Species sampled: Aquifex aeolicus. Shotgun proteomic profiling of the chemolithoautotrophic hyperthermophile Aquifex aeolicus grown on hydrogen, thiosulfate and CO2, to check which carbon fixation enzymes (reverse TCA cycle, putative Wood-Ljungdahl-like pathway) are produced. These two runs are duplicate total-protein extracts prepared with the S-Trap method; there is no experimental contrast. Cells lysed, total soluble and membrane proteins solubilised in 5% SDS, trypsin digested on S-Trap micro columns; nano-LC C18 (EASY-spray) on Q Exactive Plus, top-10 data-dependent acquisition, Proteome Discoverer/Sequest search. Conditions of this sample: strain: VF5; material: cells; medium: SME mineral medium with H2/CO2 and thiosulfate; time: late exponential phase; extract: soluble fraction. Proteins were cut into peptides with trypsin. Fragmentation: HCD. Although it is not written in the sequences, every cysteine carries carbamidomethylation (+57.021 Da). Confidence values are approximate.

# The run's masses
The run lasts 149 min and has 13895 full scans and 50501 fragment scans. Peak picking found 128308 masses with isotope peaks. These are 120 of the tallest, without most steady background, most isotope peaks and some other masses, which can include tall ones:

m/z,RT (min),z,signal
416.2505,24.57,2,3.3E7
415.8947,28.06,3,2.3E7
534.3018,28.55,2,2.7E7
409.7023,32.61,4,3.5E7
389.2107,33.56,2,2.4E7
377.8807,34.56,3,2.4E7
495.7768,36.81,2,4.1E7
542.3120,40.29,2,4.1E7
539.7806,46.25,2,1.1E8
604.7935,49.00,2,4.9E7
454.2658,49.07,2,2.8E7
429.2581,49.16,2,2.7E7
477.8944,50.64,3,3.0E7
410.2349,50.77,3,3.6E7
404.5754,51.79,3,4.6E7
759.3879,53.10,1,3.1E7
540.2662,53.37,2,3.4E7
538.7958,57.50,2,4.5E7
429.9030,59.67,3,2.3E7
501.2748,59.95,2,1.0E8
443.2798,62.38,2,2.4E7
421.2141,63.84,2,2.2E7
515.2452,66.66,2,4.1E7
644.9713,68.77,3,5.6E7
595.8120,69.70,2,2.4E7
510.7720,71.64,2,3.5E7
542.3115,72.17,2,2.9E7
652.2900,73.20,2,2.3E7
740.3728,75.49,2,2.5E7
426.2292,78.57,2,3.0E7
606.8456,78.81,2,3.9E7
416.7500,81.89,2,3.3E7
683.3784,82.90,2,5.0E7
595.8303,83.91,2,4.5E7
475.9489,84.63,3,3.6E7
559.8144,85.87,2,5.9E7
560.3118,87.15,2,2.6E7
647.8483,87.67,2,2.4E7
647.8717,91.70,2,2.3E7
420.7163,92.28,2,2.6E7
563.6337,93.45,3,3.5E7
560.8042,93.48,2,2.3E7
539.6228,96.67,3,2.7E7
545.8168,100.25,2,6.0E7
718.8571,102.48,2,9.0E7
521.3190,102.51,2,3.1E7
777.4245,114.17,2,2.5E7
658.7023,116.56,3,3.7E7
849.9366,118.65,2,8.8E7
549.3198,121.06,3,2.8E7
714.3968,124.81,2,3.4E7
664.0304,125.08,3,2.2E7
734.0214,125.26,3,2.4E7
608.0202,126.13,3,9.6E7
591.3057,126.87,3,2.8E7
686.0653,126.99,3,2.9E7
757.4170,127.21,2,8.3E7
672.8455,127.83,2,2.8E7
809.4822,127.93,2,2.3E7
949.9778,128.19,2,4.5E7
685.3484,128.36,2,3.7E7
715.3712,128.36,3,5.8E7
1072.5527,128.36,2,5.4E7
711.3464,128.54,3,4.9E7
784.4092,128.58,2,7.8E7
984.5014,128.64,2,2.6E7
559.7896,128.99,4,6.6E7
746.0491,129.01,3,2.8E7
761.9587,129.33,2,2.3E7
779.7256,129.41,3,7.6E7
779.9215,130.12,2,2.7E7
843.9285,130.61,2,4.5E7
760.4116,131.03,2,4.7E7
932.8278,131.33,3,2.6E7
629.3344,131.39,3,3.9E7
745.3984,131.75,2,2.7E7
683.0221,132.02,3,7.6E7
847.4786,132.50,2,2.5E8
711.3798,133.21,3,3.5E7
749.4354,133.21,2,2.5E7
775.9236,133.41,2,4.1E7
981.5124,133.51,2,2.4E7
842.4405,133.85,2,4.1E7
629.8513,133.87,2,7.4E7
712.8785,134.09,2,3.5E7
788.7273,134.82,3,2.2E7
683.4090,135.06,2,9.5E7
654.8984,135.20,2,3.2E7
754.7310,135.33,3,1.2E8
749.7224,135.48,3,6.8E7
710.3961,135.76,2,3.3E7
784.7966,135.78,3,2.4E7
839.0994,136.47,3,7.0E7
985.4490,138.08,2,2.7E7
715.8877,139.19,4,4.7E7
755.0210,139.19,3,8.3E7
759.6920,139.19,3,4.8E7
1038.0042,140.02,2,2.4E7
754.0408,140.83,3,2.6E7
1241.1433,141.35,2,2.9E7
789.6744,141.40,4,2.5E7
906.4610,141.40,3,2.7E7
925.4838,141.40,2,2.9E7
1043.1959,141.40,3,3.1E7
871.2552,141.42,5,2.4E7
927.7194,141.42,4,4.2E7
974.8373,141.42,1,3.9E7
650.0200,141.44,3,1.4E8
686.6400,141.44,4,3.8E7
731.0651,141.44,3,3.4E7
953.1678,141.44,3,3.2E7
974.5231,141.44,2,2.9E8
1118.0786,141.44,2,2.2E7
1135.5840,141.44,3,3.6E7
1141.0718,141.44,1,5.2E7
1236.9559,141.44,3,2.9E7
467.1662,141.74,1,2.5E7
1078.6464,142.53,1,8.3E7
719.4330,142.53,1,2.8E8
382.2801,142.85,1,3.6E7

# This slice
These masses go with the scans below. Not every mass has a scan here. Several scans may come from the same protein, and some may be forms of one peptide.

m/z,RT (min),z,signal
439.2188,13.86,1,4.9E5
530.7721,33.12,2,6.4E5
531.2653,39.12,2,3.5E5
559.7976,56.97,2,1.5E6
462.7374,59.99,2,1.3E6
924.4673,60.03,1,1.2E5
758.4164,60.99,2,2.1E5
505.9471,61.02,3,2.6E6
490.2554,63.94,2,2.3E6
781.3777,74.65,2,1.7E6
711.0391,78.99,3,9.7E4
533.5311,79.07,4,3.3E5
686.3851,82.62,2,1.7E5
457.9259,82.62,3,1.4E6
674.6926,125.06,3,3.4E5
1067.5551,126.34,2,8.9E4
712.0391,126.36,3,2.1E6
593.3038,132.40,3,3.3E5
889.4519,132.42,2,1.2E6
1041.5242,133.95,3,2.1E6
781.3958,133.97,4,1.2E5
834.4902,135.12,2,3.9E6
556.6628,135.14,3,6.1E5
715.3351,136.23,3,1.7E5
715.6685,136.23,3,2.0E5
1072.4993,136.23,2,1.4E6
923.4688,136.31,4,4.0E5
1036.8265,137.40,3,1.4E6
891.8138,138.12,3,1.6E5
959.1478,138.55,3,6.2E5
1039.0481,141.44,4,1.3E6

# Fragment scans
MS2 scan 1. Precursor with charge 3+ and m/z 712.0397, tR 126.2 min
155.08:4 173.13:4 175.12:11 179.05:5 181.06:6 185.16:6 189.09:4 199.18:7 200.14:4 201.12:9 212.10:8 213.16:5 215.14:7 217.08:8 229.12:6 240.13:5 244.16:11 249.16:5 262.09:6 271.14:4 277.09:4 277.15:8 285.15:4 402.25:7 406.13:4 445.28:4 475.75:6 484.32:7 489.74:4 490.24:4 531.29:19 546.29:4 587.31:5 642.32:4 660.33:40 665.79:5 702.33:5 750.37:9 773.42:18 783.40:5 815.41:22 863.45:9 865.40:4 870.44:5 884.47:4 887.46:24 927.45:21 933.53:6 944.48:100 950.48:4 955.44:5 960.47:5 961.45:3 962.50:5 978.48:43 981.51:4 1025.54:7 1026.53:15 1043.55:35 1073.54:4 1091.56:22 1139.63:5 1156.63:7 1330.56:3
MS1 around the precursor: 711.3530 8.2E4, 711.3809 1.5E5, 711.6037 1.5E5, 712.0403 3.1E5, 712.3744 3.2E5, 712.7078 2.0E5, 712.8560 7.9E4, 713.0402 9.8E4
Explained peaks:
y1	175.12
y3	402.25
y4	531.29
y5	660.33
y6	773.42
y7	887.46
y8	944.48
y9	1043.55
y10	1156.63
b2	229.12
b6	702.33
b7	815.41
b8	978.48
b8++	489.74
b9	1091.56
b9++	546.29
y5-H2O	642.32
y7-NH3	870.44
y8-NH3	927.45
y9-H2O	1025.54
y9-NH3	1026.53
b8-H2O	960.47
b8-NH3	961.45
b9-H2O	1073.54
b10-NH3++	587.31
a2	201.12
a8	950.48
int LV-CO	185.16
int ES-CO	189.09
int LV	213.16
int ES	217.08
int LY-CO	249.16
int VGN	271.14
int LY	277.15
int GNL	285.15
Ranking:
* VEKESELYLVGNLEENLR 0.99
From: Phosphoribosylformylglycinamidine synthase subunit PurL (purL, O67691)

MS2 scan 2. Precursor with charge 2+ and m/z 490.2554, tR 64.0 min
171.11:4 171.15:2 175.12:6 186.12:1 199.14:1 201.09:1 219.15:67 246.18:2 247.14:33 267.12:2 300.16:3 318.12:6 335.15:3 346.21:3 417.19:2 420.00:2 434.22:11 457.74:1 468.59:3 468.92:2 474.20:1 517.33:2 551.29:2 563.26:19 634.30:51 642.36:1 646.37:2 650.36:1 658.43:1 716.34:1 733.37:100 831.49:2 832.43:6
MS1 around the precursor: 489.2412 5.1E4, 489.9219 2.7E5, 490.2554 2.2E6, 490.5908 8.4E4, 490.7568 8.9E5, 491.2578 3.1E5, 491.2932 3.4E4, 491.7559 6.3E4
Explained peaks:
y1	175.12
y2	335.15
y3	434.22
y4	563.26
y5	634.30
y6	733.37
y7	832.43
b2	247.14
b3	346.21
y2-NH3	318.12
y3-NH3	417.19
y6-NH3	716.34
a2	219.15
int VA	171.11
int VV-CO	171.15
int VV	199.14
int AE	201.09
int VAE	300.16
Ranking:
* FVVAEVCR 0.99
From: Phosphoribosylformylglycinamidine synthase subunit PurL (purL, O67691)

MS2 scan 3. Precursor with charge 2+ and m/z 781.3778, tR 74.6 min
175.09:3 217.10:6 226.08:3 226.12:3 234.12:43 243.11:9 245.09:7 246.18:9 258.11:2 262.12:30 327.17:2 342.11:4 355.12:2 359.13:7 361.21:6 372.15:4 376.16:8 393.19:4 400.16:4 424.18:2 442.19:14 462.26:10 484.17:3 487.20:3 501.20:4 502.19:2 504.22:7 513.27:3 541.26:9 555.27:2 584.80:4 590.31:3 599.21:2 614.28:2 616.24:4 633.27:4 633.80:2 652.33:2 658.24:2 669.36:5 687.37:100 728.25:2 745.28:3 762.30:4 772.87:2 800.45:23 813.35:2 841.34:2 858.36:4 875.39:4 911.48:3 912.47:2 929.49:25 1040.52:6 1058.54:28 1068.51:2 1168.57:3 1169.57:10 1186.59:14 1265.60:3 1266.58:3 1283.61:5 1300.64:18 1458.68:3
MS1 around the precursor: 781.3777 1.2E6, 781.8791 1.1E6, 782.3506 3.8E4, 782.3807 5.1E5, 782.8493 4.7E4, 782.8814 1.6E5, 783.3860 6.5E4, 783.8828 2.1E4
Explained peaks:
y2	246.18
y3	361.21
y4	462.26
y5	590.31
y6	687.37
y7	800.45
y8	929.49
y9	1058.54
y10	1186.59
y11	1300.64
b2	262.12
b3	376.16
b4	504.22
b6	762.30
b7	875.39
y6-H2O	669.36
y8-H2O	911.48
y8-NH3	912.47
y9-H2O	1040.52
y10-H2O	1168.57
y10-NH3	1169.57
y10-H2O++	584.80
y11-NH3	1283.61
b2-NH3	245.09
b3-NH3	359.13
b4-NH3	487.20
b5-NH3	616.24
b6-NH3	745.28
b7-NH3	858.36
a2	234.12
p-NH3++	772.87
int PQ	226.12
int NQ	243.11
int QE	258.11
int PQT	327.17
int NQE	372.15
int PQTD	442.19
int NQEE	501.20
int PQTDV	541.26
Ranking:
* NFNQEELPQTDVK 0.99
From: Phosphoribosylformylglycinamidine synthase subunit PurL (purL, O67691)

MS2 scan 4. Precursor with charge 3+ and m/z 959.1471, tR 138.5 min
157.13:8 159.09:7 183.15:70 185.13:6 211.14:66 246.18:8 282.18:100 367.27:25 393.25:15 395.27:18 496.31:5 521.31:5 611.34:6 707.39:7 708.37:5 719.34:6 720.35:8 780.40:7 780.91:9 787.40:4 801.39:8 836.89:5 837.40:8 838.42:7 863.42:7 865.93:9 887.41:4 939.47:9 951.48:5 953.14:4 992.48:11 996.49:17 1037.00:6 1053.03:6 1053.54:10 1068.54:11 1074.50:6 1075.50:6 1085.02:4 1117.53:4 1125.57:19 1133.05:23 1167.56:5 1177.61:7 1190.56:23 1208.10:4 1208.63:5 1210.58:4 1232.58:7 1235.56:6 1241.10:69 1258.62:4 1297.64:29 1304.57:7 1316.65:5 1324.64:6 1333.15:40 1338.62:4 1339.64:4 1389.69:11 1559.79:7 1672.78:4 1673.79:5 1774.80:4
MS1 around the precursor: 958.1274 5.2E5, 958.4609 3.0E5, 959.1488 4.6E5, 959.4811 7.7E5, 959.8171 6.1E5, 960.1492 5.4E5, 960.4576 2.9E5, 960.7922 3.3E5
Explained peaks:
y2	246.18
y3	393.25
y4	521.31
y5	707.39
y6	838.42
y9	1177.61
y12	1559.79
y12++	780.40
y14++	865.93
y15++	939.47
y16++	996.49
y17++	1053.03
y18++	1133.05
y19++	1190.56
y20++	1241.10
y21++	1297.64
y22++	1333.15
y23++	1389.69
b2	211.14
b3	282.18
b4	395.27
b5	496.31
b6	611.34
b12	1316.65
b19++	1085.02
y20-NH3++	1232.58
y22-NH3++	1324.64
a2	183.15
a4	367.27
p-H2O+++	953.14
int LA-CO	157.13
int LA	185.13
imm W	159.09
y12++ isotope	780.91
y17++ isotope	1053.54
Ranking:
* PLAITDCLNFGNPERPEIMWQFVK 0.99
From: Phosphoribosylformylglycinamidine synthase subunit PurL (purL, O67691)

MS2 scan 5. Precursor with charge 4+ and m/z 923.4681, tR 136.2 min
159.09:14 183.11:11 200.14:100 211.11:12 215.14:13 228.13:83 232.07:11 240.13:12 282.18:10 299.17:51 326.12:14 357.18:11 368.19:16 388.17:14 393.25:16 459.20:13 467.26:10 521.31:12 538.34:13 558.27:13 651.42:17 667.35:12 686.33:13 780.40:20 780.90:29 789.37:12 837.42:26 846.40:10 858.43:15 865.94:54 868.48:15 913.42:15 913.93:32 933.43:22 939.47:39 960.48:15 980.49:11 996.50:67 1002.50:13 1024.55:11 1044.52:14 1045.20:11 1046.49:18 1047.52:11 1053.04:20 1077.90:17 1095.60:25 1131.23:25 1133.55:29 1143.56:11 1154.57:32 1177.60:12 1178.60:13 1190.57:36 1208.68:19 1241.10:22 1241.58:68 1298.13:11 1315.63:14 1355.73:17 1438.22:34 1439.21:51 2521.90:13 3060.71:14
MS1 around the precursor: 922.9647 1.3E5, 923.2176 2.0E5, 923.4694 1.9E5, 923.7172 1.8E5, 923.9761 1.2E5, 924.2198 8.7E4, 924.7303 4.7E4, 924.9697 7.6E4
Explained peaks:
y3	393.25
y4	521.31
y9	1177.60
y10++	667.35
y12++	780.40
y13++	837.42
y14++	865.94
y15++	939.47
y16++	996.50
y17++	1053.04
y19++	1190.57
y20++	1241.10
y24++	1438.22
y27+++	1044.52
y30+++	1154.57
b2	228.13
b3	299.17
b4	459.20
b5	558.27
b7	686.33
b10	1024.55
b11	1095.60
b12	1208.68
b2-NH3	211.11
a2	200.14
int IT	215.14
int AC	232.07
int PLA	282.18
int CLN	388.17
imm W	159.09
y12++ isotope	780.90
y9 isotope	1178.60
Ranking:
* NLACVGAKPLAITDCLNFGNPERPEIMWQFVK selected as M+2 0.99
From: Phosphoribosylformylglycinamidine synthase subunit PurL (purL, O67691)

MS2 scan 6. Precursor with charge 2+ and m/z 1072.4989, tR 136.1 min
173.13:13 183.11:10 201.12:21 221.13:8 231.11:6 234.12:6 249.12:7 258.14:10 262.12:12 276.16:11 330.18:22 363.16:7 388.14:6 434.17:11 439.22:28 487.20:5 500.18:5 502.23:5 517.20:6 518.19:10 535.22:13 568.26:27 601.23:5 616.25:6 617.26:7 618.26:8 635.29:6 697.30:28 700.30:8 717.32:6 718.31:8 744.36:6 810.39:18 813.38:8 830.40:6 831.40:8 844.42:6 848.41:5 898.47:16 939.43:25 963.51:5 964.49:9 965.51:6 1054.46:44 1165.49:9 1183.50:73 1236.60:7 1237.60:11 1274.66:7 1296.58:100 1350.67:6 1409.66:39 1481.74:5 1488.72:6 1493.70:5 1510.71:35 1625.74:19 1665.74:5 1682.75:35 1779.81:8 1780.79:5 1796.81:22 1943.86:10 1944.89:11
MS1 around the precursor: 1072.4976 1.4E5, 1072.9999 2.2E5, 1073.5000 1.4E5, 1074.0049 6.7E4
Explained peaks:
y2	276.16
y3	439.22
y4	568.26
y5	697.30
y6	810.39
y7	939.43
y8	1054.46
y9	1183.50
y10	1296.58
y11	1409.66
y12	1510.71
y13	1625.74
y13++	813.38
y14	1682.75
y15	1796.81
y16	1943.86
b2	201.12
b8	848.41
y2-H2O	258.14
y9-H2O	1165.49
y12-NH3	1493.70
y14-NH3	1665.74
b2-H2O	183.11
b3-H2O	330.18
b5-NH3	502.23
b6-NH3	617.26
b7-H2O	717.32
b7-NH3	718.31
b8-H2O	830.40
a2	173.13
int TF-CO	221.13
int TF-H2O	231.11
int FN-CO	234.12
int TF	249.12
int FN	262.12
int TFN	363.16
int NGDT	388.14
int FNGD	434.17
int LEDE	487.20
Ranking:
* VTFNGDTLLEDELEEYEK 0.99
From: Phosphoribosylformylglycinamidine synthase subunit PurL (purL, O67691)

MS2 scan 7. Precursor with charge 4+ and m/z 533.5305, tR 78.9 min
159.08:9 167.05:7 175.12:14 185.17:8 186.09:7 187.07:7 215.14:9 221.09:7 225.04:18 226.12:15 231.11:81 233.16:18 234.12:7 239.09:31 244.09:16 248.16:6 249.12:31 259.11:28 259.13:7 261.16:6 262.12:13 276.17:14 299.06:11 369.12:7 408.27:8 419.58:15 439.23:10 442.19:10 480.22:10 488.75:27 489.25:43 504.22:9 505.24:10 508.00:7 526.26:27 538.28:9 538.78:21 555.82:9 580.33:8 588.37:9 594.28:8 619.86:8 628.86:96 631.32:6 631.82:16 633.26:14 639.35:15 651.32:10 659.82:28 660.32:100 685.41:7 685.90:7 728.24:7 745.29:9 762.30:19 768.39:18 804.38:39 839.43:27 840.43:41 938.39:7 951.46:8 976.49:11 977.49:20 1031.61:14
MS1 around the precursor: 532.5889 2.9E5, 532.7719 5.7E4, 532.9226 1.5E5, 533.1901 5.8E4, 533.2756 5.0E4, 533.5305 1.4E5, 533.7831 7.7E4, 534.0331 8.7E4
Compared with scan 3, this peptide measures about 569.35 Da heavier. The peaks in common include that scan's b2, b4 and b6. Moved by the same mass: scan 3's y4 to 1031.61 (y9 here).
Explained peaks:
y5	588.37
y7++	408.27
y9	1031.61
y10++	580.33
y11++	628.86
y11+++	419.58
y12++	685.41
b2	262.12
b4	504.22
b5	633.26
b6	762.30
y11-H2O++	619.86
a2	234.12
int PQTD	442.19
Ranking:
* NFNQEELPQTDVKEALKK 0.99
From: Phosphoribosylformylglycinamidine synthase subunit PurL (purL, O67691)
Probable second peptide in the scan: EFGGEVHAEISYTR, 3+, precursor 532.25. Ions: y1 175.12, y2 276.17, y3 439.23, y4 526.26, y5 639.35, y6 768.39, y7 839.43, y8 976.49

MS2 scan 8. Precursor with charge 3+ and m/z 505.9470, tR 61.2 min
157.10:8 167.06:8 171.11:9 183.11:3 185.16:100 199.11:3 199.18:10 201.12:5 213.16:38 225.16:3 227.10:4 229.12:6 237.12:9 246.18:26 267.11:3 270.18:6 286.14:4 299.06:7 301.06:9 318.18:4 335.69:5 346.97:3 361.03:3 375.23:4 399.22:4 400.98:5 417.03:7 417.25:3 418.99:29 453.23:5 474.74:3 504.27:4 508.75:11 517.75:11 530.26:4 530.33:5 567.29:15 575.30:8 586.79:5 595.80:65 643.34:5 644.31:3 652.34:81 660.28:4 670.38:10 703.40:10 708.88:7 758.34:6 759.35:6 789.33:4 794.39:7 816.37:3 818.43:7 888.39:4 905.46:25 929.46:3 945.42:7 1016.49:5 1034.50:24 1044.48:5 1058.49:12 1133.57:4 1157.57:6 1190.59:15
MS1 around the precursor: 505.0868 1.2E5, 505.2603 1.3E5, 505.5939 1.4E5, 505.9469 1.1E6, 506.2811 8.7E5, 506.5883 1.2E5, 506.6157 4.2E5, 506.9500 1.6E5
Explained peaks:
y2	246.18
y3	375.23
y4	504.27
y5	575.30
y6	703.40
y7	818.43
y8	905.46
y8++	453.23
y9	1034.50
y9++	517.75
y10	1133.57
y10++	567.29
y11	1190.59
y11++	595.80
y12++	652.34
y13++	708.88
b2	213.16
y9-H2O	1016.49
y9-H2O++	508.75
y11-H2O++	586.79
y12-H2O++	643.34
a2	185.16
int GV	157.10
int IG	171.11
int VE-CO	201.12
int VE	229.12
int IGV	270.18
int GVE	286.14
int IGVE	399.22
Ranking:
* VIIGVESDKAEEVK 0.99
From: Phosphoribosylformylglycinamidine synthase subunit PurL (purL, O67691)
Probable second peptide in the scan: TYEHINPELVGNK, 3+, precursor 505.26. Ions: y3 318.18, y4 417.25, y5 530.33, b6 758.34

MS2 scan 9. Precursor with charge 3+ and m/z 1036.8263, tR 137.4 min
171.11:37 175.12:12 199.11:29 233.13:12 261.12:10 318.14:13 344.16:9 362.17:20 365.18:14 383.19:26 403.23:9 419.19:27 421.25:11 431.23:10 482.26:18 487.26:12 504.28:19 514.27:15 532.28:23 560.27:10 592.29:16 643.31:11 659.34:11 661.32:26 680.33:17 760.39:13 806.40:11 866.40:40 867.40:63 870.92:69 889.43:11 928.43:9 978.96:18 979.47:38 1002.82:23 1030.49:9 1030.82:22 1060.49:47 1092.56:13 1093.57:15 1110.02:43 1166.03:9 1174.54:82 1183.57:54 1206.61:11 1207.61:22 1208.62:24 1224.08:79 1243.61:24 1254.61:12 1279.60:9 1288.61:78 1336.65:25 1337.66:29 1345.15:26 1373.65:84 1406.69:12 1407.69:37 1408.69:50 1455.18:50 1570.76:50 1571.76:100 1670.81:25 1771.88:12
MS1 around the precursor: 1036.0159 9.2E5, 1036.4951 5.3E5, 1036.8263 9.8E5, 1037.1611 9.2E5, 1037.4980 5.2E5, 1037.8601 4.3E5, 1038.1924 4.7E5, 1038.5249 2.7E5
Explained peaks:
y1	175.12
y4	487.26
y10	1243.61
y13++	806.40
y14++	870.92
y15++	928.43
y16++	978.96
y17++	1060.49
y18++	1110.02
y19++	1174.54
y20++	1224.08
y21++	1288.61
y22++	1345.15
y23++	1373.65
y24++	1455.18
b2	199.11
b3	362.17
b4	419.19
b5	532.28
b6	661.32
b7	760.39
b8	889.43
y8-H2O	979.47
y19-NH3++	1166.03
y21-H2O++	1279.60
b3-H2O	344.16
b5-H2O	514.27
b6-H2O	643.31
a2	171.11
a5	504.28
p-H2O+++	1030.49
p-NH3+++	1030.82
int PY-CO	233.13
int PY	261.12
int PYG	318.14
int PYGL	431.23
int PYGLE	560.27
int PYGLEV	659.34
Ranking:
* TPYGLEVEVYTDERPDVFFFSENPTR selected as M+1 0.99
From: Phosphoribosylformylglycinamidine synthase subunit PurL (purL, O67691)

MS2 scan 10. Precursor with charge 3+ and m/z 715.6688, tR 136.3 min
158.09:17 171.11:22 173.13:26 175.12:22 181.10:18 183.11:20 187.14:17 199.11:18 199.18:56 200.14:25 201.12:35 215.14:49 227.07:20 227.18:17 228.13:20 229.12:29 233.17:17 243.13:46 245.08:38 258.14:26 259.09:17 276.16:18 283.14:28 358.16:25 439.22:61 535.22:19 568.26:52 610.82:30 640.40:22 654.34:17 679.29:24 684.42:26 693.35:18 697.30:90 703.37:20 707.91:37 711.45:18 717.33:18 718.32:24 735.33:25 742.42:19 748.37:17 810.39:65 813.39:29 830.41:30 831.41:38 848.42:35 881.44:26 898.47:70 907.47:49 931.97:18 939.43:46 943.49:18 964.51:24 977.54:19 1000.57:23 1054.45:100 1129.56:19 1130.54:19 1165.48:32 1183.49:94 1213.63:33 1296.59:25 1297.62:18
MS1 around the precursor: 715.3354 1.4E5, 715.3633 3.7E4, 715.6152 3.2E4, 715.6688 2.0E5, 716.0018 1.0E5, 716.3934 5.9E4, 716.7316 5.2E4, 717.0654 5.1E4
Explained peaks:
y2	276.16
y3	439.22
y4	568.26
y5	697.30
y6	810.39
y7	939.43
y8	1054.45
y9	1183.49
y10	1296.59
y13++	813.39
b2	201.12
b7	735.33
b8	848.42
y2-H2O	258.14
y5-H2O	679.29
y9-H2O	1165.48
b2-H2O	183.11
b7-H2O	717.33
b8-H2O	830.41
b9-H2O	943.49
a2	173.13
int TL-CO	187.14
int LL-CO	199.18
int TL	215.14
int ED-H2O	227.07
int LL	227.18
int LE	243.13
int ED	245.08
int EE	259.09
int LED	358.16
Ranking:
* VTFNGDTLLEDELEEYEK selected as M+1 0.99
From: Phosphoribosylformylglycinamidine synthase subunit PurL (purL, O67691)

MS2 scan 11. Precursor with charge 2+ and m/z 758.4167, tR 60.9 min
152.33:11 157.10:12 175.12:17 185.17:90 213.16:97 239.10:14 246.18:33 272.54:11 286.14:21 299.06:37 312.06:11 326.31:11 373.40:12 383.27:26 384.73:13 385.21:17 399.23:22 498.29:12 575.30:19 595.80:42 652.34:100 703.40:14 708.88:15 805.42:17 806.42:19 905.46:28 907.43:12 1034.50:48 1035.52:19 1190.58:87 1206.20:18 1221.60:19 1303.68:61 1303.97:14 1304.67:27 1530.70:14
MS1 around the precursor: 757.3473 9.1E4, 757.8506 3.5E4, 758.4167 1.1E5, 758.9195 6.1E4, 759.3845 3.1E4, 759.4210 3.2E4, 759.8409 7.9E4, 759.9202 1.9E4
Same neutral mass as scan 8, in a different charge state and at about the same time. The peaks in common include that scan's y5, y6, y8, y9, y11, y11++, y12++ and y13++.
Explained peaks:
y2	246.18
y5	575.30
y6	703.40
y8	905.46
y9	1034.50
y11	1190.58
y11++	595.80
y12	1303.68
y12++	652.34
y13++	708.88
b2	213.16
b4	383.27
a2	185.17
int GV	157.10
int GVE	286.14
int IGVE	399.23
Ranking:
* VIIGVESDKAEEVK 0.99
From: Phosphoribosylformylglycinamidine synthase subunit PurL (purL, O67691)

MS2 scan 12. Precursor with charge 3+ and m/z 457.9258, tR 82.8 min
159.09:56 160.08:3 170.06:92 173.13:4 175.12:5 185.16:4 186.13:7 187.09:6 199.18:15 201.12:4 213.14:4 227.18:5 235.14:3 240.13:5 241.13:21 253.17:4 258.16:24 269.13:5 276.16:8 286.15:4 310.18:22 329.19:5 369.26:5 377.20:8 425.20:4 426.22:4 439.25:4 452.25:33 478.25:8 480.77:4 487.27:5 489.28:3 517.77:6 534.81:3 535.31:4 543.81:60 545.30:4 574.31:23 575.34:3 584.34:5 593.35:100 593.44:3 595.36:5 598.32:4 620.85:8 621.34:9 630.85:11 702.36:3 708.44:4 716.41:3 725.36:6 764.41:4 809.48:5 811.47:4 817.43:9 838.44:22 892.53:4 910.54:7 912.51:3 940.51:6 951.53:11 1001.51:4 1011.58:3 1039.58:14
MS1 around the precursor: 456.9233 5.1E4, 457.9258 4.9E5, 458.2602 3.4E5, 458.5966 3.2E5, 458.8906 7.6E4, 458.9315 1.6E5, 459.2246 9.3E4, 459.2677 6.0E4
Explained peaks:
y2	276.16
y3	377.20
y4	478.25
y7	817.43
y8++	487.27
y9++	543.81
y10++	593.35
b2	286.15
y5-NH3	574.31
y6-H2O	702.36
y9-H2O++	534.81
y10-H2O++	584.34
b6-NH3	764.41
b7-NH3++	439.25
b8-H2O++	489.28
a2	258.16
p-NH3+++	452.25
int VLR	369.26
imm W	159.09
y9-H2O++ isotope	535.31
Ranking:
* WVLRPELTTEK 0.99
From: Phosphoribosylformylglycinamidine synthase subunit PurL (purL, O67691)

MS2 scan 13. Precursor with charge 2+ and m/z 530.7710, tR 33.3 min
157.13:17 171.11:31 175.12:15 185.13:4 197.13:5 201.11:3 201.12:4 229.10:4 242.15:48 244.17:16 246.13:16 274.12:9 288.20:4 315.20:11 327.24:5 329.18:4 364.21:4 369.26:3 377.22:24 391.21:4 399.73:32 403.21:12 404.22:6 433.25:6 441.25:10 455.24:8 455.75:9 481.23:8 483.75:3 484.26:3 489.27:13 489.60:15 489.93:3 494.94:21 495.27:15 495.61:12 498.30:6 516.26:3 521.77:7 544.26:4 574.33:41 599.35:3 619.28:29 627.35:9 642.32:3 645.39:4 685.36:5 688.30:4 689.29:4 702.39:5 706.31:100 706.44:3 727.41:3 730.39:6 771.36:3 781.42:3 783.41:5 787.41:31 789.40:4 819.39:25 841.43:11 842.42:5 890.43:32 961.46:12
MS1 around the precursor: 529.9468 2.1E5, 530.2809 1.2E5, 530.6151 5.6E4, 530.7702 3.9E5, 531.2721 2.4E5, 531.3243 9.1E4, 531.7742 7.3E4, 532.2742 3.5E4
Explained peaks:
y1	175.12
y4	403.21
y6	619.28
y7	706.31
y8	819.39
y9	890.43
b2	171.11
b3	242.15
y7-H2O	688.30
p-H2O++	521.77
Ranking:
* GIAISSEGNGR 0.99
From: Phosphoribosylformylglycinamidine synthase subunit PurL (purL, O67691)

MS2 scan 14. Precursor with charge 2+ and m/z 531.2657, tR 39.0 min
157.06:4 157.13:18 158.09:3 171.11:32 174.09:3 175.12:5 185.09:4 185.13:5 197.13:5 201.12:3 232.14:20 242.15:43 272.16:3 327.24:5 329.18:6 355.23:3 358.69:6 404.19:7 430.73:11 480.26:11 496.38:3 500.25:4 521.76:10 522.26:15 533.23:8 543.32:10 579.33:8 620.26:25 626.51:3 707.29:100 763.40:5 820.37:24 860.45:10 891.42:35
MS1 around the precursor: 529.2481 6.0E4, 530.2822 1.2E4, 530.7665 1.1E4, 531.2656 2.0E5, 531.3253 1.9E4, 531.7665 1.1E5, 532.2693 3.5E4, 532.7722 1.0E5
Compared with scan 13, the neutral mass is about 0.99 Da heavier. Shared peaks include scan 13's b2, b3 and y1. Shifted by that mass: that scan's y4 to 404.19, y6 to 620.26, y7 to 707.29, y8 to 820.37, y9 to 891.42.
Explained peaks:
y1	175.12
y2	232.14
y4	404.19
y5	533.23
y6	620.26
y7	707.29
y8	820.37
y9	891.42
b2	171.11
b3	242.15
b4	355.23
y1-NH3	158.09
a4	327.24
p-H2O++	522.26
int IA-CO	157.13
int IA	185.13
int IS	201.12
Ranking:
* GIAISSEGN[Deamidated]GR 0.98
From: Phosphoribosylformylglycinamidine synthase subunit PurL (purL, O67691)

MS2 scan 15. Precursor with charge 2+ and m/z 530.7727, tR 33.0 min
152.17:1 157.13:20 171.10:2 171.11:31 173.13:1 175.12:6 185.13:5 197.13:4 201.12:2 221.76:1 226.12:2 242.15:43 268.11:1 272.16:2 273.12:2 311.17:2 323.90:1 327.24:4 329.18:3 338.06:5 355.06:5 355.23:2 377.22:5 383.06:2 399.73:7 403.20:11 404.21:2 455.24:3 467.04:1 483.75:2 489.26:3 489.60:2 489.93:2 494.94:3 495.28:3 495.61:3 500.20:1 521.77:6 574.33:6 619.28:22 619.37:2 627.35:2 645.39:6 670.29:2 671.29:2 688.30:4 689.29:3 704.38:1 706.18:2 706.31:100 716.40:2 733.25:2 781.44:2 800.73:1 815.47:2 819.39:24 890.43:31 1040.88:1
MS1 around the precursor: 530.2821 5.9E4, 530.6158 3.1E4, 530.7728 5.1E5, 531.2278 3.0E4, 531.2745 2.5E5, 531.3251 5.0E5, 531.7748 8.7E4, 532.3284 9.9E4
Same precursor as scan 13 and at about the same time. The peaks in common include that scan's b2, b3, y1, y4, y6, y7, y8 and y9.
Explained peaks:
y1	175.12
y4	403.20
y6	619.28
y7	706.31
y8	819.39
y9	890.43
b2	171.11
b3	242.15
b4	355.23
y7-H2O	688.30
a4	327.24
p-H2O++	521.77
int IA-CO	157.13
int IS-CO	173.13
int IA	185.13
int IS	201.12
int AIS	272.16
Ranking:
* GIAISSEGNGR 0.99
From: Phosphoribosylformylglycinamidine synthase subunit PurL (purL, O67691)

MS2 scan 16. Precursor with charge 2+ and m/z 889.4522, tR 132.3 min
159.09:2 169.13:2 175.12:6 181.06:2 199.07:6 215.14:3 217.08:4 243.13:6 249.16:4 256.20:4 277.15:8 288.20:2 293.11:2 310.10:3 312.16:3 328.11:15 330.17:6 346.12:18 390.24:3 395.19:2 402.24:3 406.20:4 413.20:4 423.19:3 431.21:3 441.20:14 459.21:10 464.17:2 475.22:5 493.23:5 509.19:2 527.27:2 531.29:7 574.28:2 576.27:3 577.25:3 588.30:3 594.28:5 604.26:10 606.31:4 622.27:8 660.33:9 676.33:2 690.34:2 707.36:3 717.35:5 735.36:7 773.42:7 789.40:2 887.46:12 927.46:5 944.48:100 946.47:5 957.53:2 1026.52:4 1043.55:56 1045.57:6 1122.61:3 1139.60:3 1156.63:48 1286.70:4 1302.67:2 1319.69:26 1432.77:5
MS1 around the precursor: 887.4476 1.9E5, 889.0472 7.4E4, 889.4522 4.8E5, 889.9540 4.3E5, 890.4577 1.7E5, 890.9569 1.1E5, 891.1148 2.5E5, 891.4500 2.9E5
Against scan 1, the neutral mass is about 356.21 Da lighter. Recurring here: that scan's y3, y4, y5, y6, y7, y8, y9 and y10. Moved by the same mass: scan 1's b6 to 346.12 (b3 here), b7 to 459.21 (b4 here), b8 to 622.27 (b5 here), b9 to 735.36 (b6 here).
Explained peaks:
y1	175.12
y2	288.20
y3	402.24
y4	531.29
y5	660.33
y6	773.42
y7	887.46
y8	944.48
y9	1043.55
y10	1156.63
y11	1319.69
y12	1432.77
b2	217.08
b3	346.12
b4	459.21
b5	622.27
b6	735.36
y8-NH3	927.46
y9-NH3	1026.52
y10-NH3	1139.60
y11-NH3	1302.67
b2-H2O	199.07
b3-H2O	328.11
b4-H2O	441.20
b5-H2O	604.26
b6-H2O	717.35
a4	431.21
a5	594.28
a6	707.36
int EL-CO	215.14
int EL	243.13
int LY-CO	249.16
int LY	277.15
int SEL-H2O	312.16
int SEL	330.17
int LYL	390.24
int ELY	406.20
int SELY	493.23
Ranking:
* ESELYLVGNLEENLR 0.99
From: Phosphoribosylformylglycinamidine synthase subunit PurL (purL, O67691)

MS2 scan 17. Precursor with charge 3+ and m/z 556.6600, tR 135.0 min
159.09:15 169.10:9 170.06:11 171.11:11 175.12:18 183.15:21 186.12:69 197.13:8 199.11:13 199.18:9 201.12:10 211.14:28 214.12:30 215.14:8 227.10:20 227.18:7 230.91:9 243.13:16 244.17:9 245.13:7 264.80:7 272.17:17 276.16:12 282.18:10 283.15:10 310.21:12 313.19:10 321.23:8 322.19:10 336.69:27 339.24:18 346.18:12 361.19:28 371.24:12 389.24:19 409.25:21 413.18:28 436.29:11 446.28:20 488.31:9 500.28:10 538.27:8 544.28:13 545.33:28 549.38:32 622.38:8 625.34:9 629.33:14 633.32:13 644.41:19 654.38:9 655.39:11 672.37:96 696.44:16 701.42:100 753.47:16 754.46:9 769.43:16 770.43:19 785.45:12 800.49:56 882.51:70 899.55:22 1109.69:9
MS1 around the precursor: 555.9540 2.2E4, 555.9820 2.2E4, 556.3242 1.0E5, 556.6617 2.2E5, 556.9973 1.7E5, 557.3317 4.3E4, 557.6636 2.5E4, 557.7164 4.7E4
Explained peaks:
y2	276.16
y3	389.24
y4	488.31
y5	545.33
y6	644.41
y7	701.42
y8	800.49
y9	899.55
y11	1109.69
b2	214.12
b3	361.19
b7	769.43
y3-H2O	371.24
a2	186.12
int PIV	310.21
int VGVG	313.19
int FPT	346.18
int PTPI	409.25
Ranking:
* NVFPTPIVVGVGVLEK 0.99
From: Phosphoribosylformylglycinamidine synthase subunit PurL (purL, O67691)
Probable second peptide in the scan: KPIPLFGEIPEWLK, 3+, precursor 556.32. Ions: b3 339.24, b4 436.29, y3 446.28, b5 549.38, y5 672.37, b7 753.47, y6 785.45, b8 882.51

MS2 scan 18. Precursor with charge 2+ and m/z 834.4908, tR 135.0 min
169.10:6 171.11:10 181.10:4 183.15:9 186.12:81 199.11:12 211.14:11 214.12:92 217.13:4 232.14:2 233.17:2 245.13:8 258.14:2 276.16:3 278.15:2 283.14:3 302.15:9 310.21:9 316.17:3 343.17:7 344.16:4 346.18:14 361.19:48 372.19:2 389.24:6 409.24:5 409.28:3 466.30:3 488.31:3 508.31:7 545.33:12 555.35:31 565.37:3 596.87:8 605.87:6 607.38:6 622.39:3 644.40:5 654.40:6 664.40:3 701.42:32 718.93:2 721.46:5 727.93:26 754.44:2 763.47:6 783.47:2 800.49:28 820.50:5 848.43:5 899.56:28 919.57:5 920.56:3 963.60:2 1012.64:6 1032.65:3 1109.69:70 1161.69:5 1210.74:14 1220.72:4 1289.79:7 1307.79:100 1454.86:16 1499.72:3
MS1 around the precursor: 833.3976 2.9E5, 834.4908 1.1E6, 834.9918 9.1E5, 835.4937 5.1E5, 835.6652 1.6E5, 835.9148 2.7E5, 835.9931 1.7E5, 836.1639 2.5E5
Same neutral mass as scan 17, at another charge and at about the same time. The peaks in common include scan 17's y3, y4, y5, y6, y7, y8, y9 and y11.
Explained peaks:
y2	276.16
y3	389.24
y4	488.31
y5	545.33
y6	644.40
y7	701.42
y8	800.49
y9	899.56
y10	1012.64
y11	1109.69
y11++	555.35
y12	1210.74
y12++	605.87
y13	1307.79
y13++	654.40
y14	1454.86
y14++	727.93
b2	214.12
b3	361.19
y2-H2O	258.14
y12-H2O++	596.87
y13-H2O	1289.79
y14-H2O++	718.93
b3-H2O	343.17
b3-NH3	344.16
a2	186.12
int PT-CO	171.11
int PT-H2O	181.10
int PI-CO	183.15
int PT	199.11
int PI	211.14
int FP-CO	217.13
int FP	245.13
int PIV	310.21
int FPT	346.18
int PTPI	409.24
int PIVV	409.28
int PIVVG	466.30
int PTPIV	508.31
int PIVVGV	565.37
int PTPIVV	607.38
Ranking:
* NVFPTPIVVGVGVLEK 0.99
From: Phosphoribosylformylglycinamidine synthase subunit PurL (purL, O67691)

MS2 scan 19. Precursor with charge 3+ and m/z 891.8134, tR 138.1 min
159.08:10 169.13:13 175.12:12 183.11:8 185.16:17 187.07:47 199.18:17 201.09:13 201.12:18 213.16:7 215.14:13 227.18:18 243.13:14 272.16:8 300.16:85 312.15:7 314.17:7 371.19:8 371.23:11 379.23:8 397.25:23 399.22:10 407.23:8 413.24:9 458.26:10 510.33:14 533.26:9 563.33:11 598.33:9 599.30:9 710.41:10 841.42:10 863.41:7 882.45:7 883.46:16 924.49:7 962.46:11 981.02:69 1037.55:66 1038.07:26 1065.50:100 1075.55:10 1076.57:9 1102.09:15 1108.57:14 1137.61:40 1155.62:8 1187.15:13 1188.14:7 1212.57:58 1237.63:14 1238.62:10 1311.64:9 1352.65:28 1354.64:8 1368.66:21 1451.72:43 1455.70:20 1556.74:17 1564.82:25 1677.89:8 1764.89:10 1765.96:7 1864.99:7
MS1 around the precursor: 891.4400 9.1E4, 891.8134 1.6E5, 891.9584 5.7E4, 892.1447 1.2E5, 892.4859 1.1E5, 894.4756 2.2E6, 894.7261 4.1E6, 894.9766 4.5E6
Explained peaks:
y3	407.23
y4	563.33
y6	841.42
y8	1037.55
y9	1108.57
y10	1237.63
y11	1352.65
y12	1451.72
y14	1677.89
y15	1764.89
y17++	981.02
y19++	1102.09
y20++	1137.61
y21++	1187.15
b2	187.07
b3	300.16
b4	399.22
b6	599.30
a2	159.08
a3	272.16
a4	371.23
int SL-H2O	183.11
int LV-CO	185.16
int LI-CO	199.18
int AE	201.09
int SL	201.12
int LV	213.16
int EL-CO	215.14
int LI	227.18
int EL	243.13
int AEL	314.17
int LPVS	397.25
int ELVA	413.24
int PVSLI	510.33
Ranking:
* GELVAELPVSLIVDEAPVYDRPYK selected as M+1 0.99
From: Phosphoribosylformylglycinamidine synthase subunit PurL (purL, O67691)

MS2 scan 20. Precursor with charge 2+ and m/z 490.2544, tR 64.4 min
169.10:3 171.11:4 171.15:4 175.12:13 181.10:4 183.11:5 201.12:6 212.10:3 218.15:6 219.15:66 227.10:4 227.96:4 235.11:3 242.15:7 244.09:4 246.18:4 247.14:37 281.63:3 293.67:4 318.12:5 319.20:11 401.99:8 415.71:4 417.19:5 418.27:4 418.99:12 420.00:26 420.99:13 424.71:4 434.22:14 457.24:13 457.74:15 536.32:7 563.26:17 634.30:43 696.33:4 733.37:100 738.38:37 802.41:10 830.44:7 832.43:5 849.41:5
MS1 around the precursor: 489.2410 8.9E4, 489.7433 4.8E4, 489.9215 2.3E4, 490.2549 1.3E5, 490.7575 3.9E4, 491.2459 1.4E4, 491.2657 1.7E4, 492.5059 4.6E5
The same precursor as scan 2 and at about the same time. Shared peaks include scan 2's b2, y1, y3, y4, y5, y6 and y7.
Explained peaks:
y1	175.12
y3	434.22
y4	563.26
y5	634.30
y6	733.37
y7	832.43
b2	247.14
y2-NH3	318.12
y3-NH3	417.19
a2	219.15
int VA	171.11
Ranking:
* FVVAEVCR 0.99
From: Phosphoribosylformylglycinamidine synthase subunit PurL (purL, O67691)

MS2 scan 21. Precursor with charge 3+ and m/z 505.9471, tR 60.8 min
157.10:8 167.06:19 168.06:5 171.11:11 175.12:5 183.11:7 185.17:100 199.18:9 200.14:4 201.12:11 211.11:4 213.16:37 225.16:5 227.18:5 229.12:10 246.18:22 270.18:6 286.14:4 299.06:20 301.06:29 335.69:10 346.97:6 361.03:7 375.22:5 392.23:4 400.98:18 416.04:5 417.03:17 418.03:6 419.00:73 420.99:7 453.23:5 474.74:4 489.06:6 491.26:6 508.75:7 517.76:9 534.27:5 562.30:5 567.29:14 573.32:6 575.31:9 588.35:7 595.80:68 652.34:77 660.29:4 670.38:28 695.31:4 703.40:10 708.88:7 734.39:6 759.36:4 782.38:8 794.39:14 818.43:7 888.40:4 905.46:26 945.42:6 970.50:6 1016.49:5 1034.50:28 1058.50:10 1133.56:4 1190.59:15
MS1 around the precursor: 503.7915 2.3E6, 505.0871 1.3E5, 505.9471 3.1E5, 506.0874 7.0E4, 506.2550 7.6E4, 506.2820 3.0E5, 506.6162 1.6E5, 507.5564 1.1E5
The same precursor as scan 8 and at about the same time. Recurring here: that scan's y9, y9++, y10, y10++, y11, y11++, y12++ and y13++.
Explained peaks:
y2	246.18
y3	375.22
y5	575.31
y6	703.40
y7	818.43
y8	905.46
y8++	453.23
y9	1034.50
y9++	517.76
y10	1133.56
y10++	567.29
y11	1190.59
y11++	595.80
y12++	652.34
y13++	708.88
b2	213.16
y9-H2O	1016.49
y9-H2O++	508.75
b11-H2O++	562.30
a2	185.17
int GV	157.10
int IG	171.11
int II-CO	199.18
int KA	200.14
int VE-CO	201.12
int VE-H2O	211.11
int II	227.18
int VE	229.12
int IGV	270.18
int GVE	286.14
Ranking:
* VIIGVESDKAEEVK 0.99
From: Phosphoribosylformylglycinamidine synthase subunit PurL (purL, O67691)

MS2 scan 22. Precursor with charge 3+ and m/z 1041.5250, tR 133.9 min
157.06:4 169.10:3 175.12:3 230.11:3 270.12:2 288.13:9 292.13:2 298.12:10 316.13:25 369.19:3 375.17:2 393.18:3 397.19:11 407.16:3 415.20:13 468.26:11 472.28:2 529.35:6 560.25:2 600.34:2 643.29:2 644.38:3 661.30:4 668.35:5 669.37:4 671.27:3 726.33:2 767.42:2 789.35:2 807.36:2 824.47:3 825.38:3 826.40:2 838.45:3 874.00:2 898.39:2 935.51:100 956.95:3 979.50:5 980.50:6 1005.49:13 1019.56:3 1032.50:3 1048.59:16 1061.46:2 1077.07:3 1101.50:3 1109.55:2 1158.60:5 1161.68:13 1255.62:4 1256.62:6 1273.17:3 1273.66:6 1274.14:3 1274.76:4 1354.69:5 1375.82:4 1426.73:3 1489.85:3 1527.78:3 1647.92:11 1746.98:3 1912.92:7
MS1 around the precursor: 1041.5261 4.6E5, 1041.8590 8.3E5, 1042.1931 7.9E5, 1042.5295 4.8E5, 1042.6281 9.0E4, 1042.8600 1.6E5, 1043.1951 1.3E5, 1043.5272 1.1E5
Explained peaks:
y1	175.12
y5	529.35
y6	644.38
y8	838.45
y9	935.51
y9++	468.26
y10	1048.59
y11	1161.68
y12	1274.76
y14	1489.85
y16	1647.92
y16++	824.47
y17	1746.98
y17++	874.00
y19++	1019.56
y20++	1077.07
y21++	1158.60
y23++	1273.17
y24++	1354.69
b2	316.13
b3	415.20
b6	807.36
b2-H2O	298.12
b3-H2O	397.19
b4-H2O	560.25
b5-H2O	661.30
b6-H2O	789.35
a2	288.13
int TQ	230.11
int QY	292.13
int YTQ-H2O	375.17
int YTQ	393.18
int QYD	407.16
Ranking:
* EWVYTQYDYQVGTNTLLIPGHDAAVLR 0.99
From: Phosphoribosylformylglycinamidine synthase subunit PurL (purL, O67691)

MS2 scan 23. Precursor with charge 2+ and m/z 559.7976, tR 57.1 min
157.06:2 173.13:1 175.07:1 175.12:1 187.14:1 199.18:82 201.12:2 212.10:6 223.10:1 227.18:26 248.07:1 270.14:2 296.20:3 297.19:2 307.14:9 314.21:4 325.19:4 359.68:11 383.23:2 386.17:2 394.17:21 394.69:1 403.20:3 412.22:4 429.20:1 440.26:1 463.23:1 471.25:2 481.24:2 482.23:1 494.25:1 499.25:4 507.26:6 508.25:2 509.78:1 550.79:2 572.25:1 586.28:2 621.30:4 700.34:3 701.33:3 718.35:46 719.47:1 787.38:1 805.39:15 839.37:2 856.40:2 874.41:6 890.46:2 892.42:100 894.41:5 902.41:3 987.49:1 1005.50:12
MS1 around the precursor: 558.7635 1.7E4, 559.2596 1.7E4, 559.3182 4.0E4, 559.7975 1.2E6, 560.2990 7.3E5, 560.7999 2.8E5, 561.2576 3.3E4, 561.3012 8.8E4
Explained peaks:
y2	307.14
y3	394.17
y4	507.26
y5	621.30
y6	718.35
y6++	359.68
y7	805.39
y7++	403.20
y8	892.42
y9	1005.50
b2	227.18
b3	314.21
y6-H2O	700.34
y6-NH3	701.33
y7-H2O	787.38
y8-H2O	874.41
y9-H2O	987.49
y9-H2O++	494.25
b3-H2O	296.20
b4-H2O	383.23
a2	199.18
p-H2O++	550.79
int SS-H2O	157.06
int LS-CO	173.13
int SS	175.07
int LS	201.12
int PN	212.10
int SC	248.07
int PNI	325.19
int SSPN	386.17
int SPNI	412.22
int PNISC	572.25
Ranking:
* LLSSPNISCK 0.99
From: Phosphoribosylformylglycinamidine synthase subunit PurL (purL, O67691)

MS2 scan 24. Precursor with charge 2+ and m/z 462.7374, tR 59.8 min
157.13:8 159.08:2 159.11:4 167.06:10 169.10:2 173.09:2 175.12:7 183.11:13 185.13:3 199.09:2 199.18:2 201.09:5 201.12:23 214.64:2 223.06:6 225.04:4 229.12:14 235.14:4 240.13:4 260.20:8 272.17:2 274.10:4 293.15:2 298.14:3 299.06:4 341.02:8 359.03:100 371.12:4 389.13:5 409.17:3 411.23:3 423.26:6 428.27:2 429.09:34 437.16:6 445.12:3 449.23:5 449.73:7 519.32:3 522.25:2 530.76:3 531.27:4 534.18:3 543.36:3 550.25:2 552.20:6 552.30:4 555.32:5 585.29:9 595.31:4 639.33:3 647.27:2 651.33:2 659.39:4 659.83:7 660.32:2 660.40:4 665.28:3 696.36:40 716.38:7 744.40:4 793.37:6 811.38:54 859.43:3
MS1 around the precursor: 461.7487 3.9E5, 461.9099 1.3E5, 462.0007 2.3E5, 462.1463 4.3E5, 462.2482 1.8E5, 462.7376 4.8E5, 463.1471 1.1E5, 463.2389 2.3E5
Explained peaks:
y2	260.20
y3	423.26
y4	552.30
y5	639.33
y6	696.36
y7	811.38
b2	229.12
b6	665.28
y7-H2O	793.37
b6-H2O	647.27
a2	201.12
int GSE	274.10
int DGSE	389.13
int GSEY	437.16
Ranking:
* LDGSEYLK 0.99
From: Phosphoribosylformylglycinamidine synthase subunit PurL (purL, O67691)

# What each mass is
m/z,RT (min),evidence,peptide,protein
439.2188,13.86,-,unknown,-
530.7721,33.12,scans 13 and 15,GIAISSEGNGR,purL
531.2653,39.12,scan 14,GIAISSEGN[Deamidated]GR,purL
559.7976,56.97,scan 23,LLSSPNISCK,purL
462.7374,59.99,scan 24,LDGSEYLK,purL
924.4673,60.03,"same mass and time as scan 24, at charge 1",LDGSEYLK,purL
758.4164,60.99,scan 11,VIIGVESDKAEEVK,purL
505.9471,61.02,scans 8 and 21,VIIGVESDKAEEVK,purL
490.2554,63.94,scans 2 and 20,FVVAEVCR,purL
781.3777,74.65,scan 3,NFNQEELPQTDVK,purL
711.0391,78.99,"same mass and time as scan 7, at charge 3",NFNQEELPQTDVKEALKK,purL
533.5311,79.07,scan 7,NFNQEELPQTDVKEALKK,purL
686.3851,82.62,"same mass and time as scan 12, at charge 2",WVLRPELTTEK,purL
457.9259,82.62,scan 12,WVLRPELTTEK,purL
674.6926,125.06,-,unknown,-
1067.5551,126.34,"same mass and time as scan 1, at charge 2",VEKESELYLVGNLEENLR,purL
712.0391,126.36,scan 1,VEKESELYLVGNLEENLR,purL
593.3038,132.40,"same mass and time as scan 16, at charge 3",ESELYLVGNLEENLR,purL
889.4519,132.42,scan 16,ESELYLVGNLEENLR,purL
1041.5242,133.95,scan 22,EWVYTQYDYQVGTNTLLIPGHDAAVLR,purL
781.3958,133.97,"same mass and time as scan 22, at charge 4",EWVYTQYDYQVGTNTLLIPGHDAAVLR,purL
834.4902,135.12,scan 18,NVFPTPIVVGVGVLEK,purL
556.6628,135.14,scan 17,NVFPTPIVVGVGVLEK,purL
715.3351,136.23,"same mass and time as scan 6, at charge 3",VTFNGDTLLEDELEEYEK,purL
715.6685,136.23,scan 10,VTFNGDTLLEDELEEYEK selected as M+1,purL
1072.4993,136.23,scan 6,VTFNGDTLLEDELEEYEK,purL
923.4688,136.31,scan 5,NLACVGAKPLAITDCLNFGNPERPEIMWQFVK selected as M+2,purL
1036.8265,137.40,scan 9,TPYGLEVEVYTDERPDVFFFSENPTR selected as M+1,purL
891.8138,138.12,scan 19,GELVAELPVSLIVDEAPVYDRPYK selected as M+1,purL
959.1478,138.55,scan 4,PLAITDCLNFGNPERPEIMWQFVK,purL
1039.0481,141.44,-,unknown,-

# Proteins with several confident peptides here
- Scans 1, 2, 3, 4, 5, 6, 7, 8, 9, 10, 11, 12, 13, 14, 15, 16, 17, 18, 19, 20, 21, 22, 23 and 24: 17 peptides of Phosphoribosylformylglycinamidine synthase subunit PurL (purL, O67691). These scans cover residues 350-373, 383-437, 440-461, 473-512, 547-562, 571-596, 652-691 and 715-732 of its 745 residues.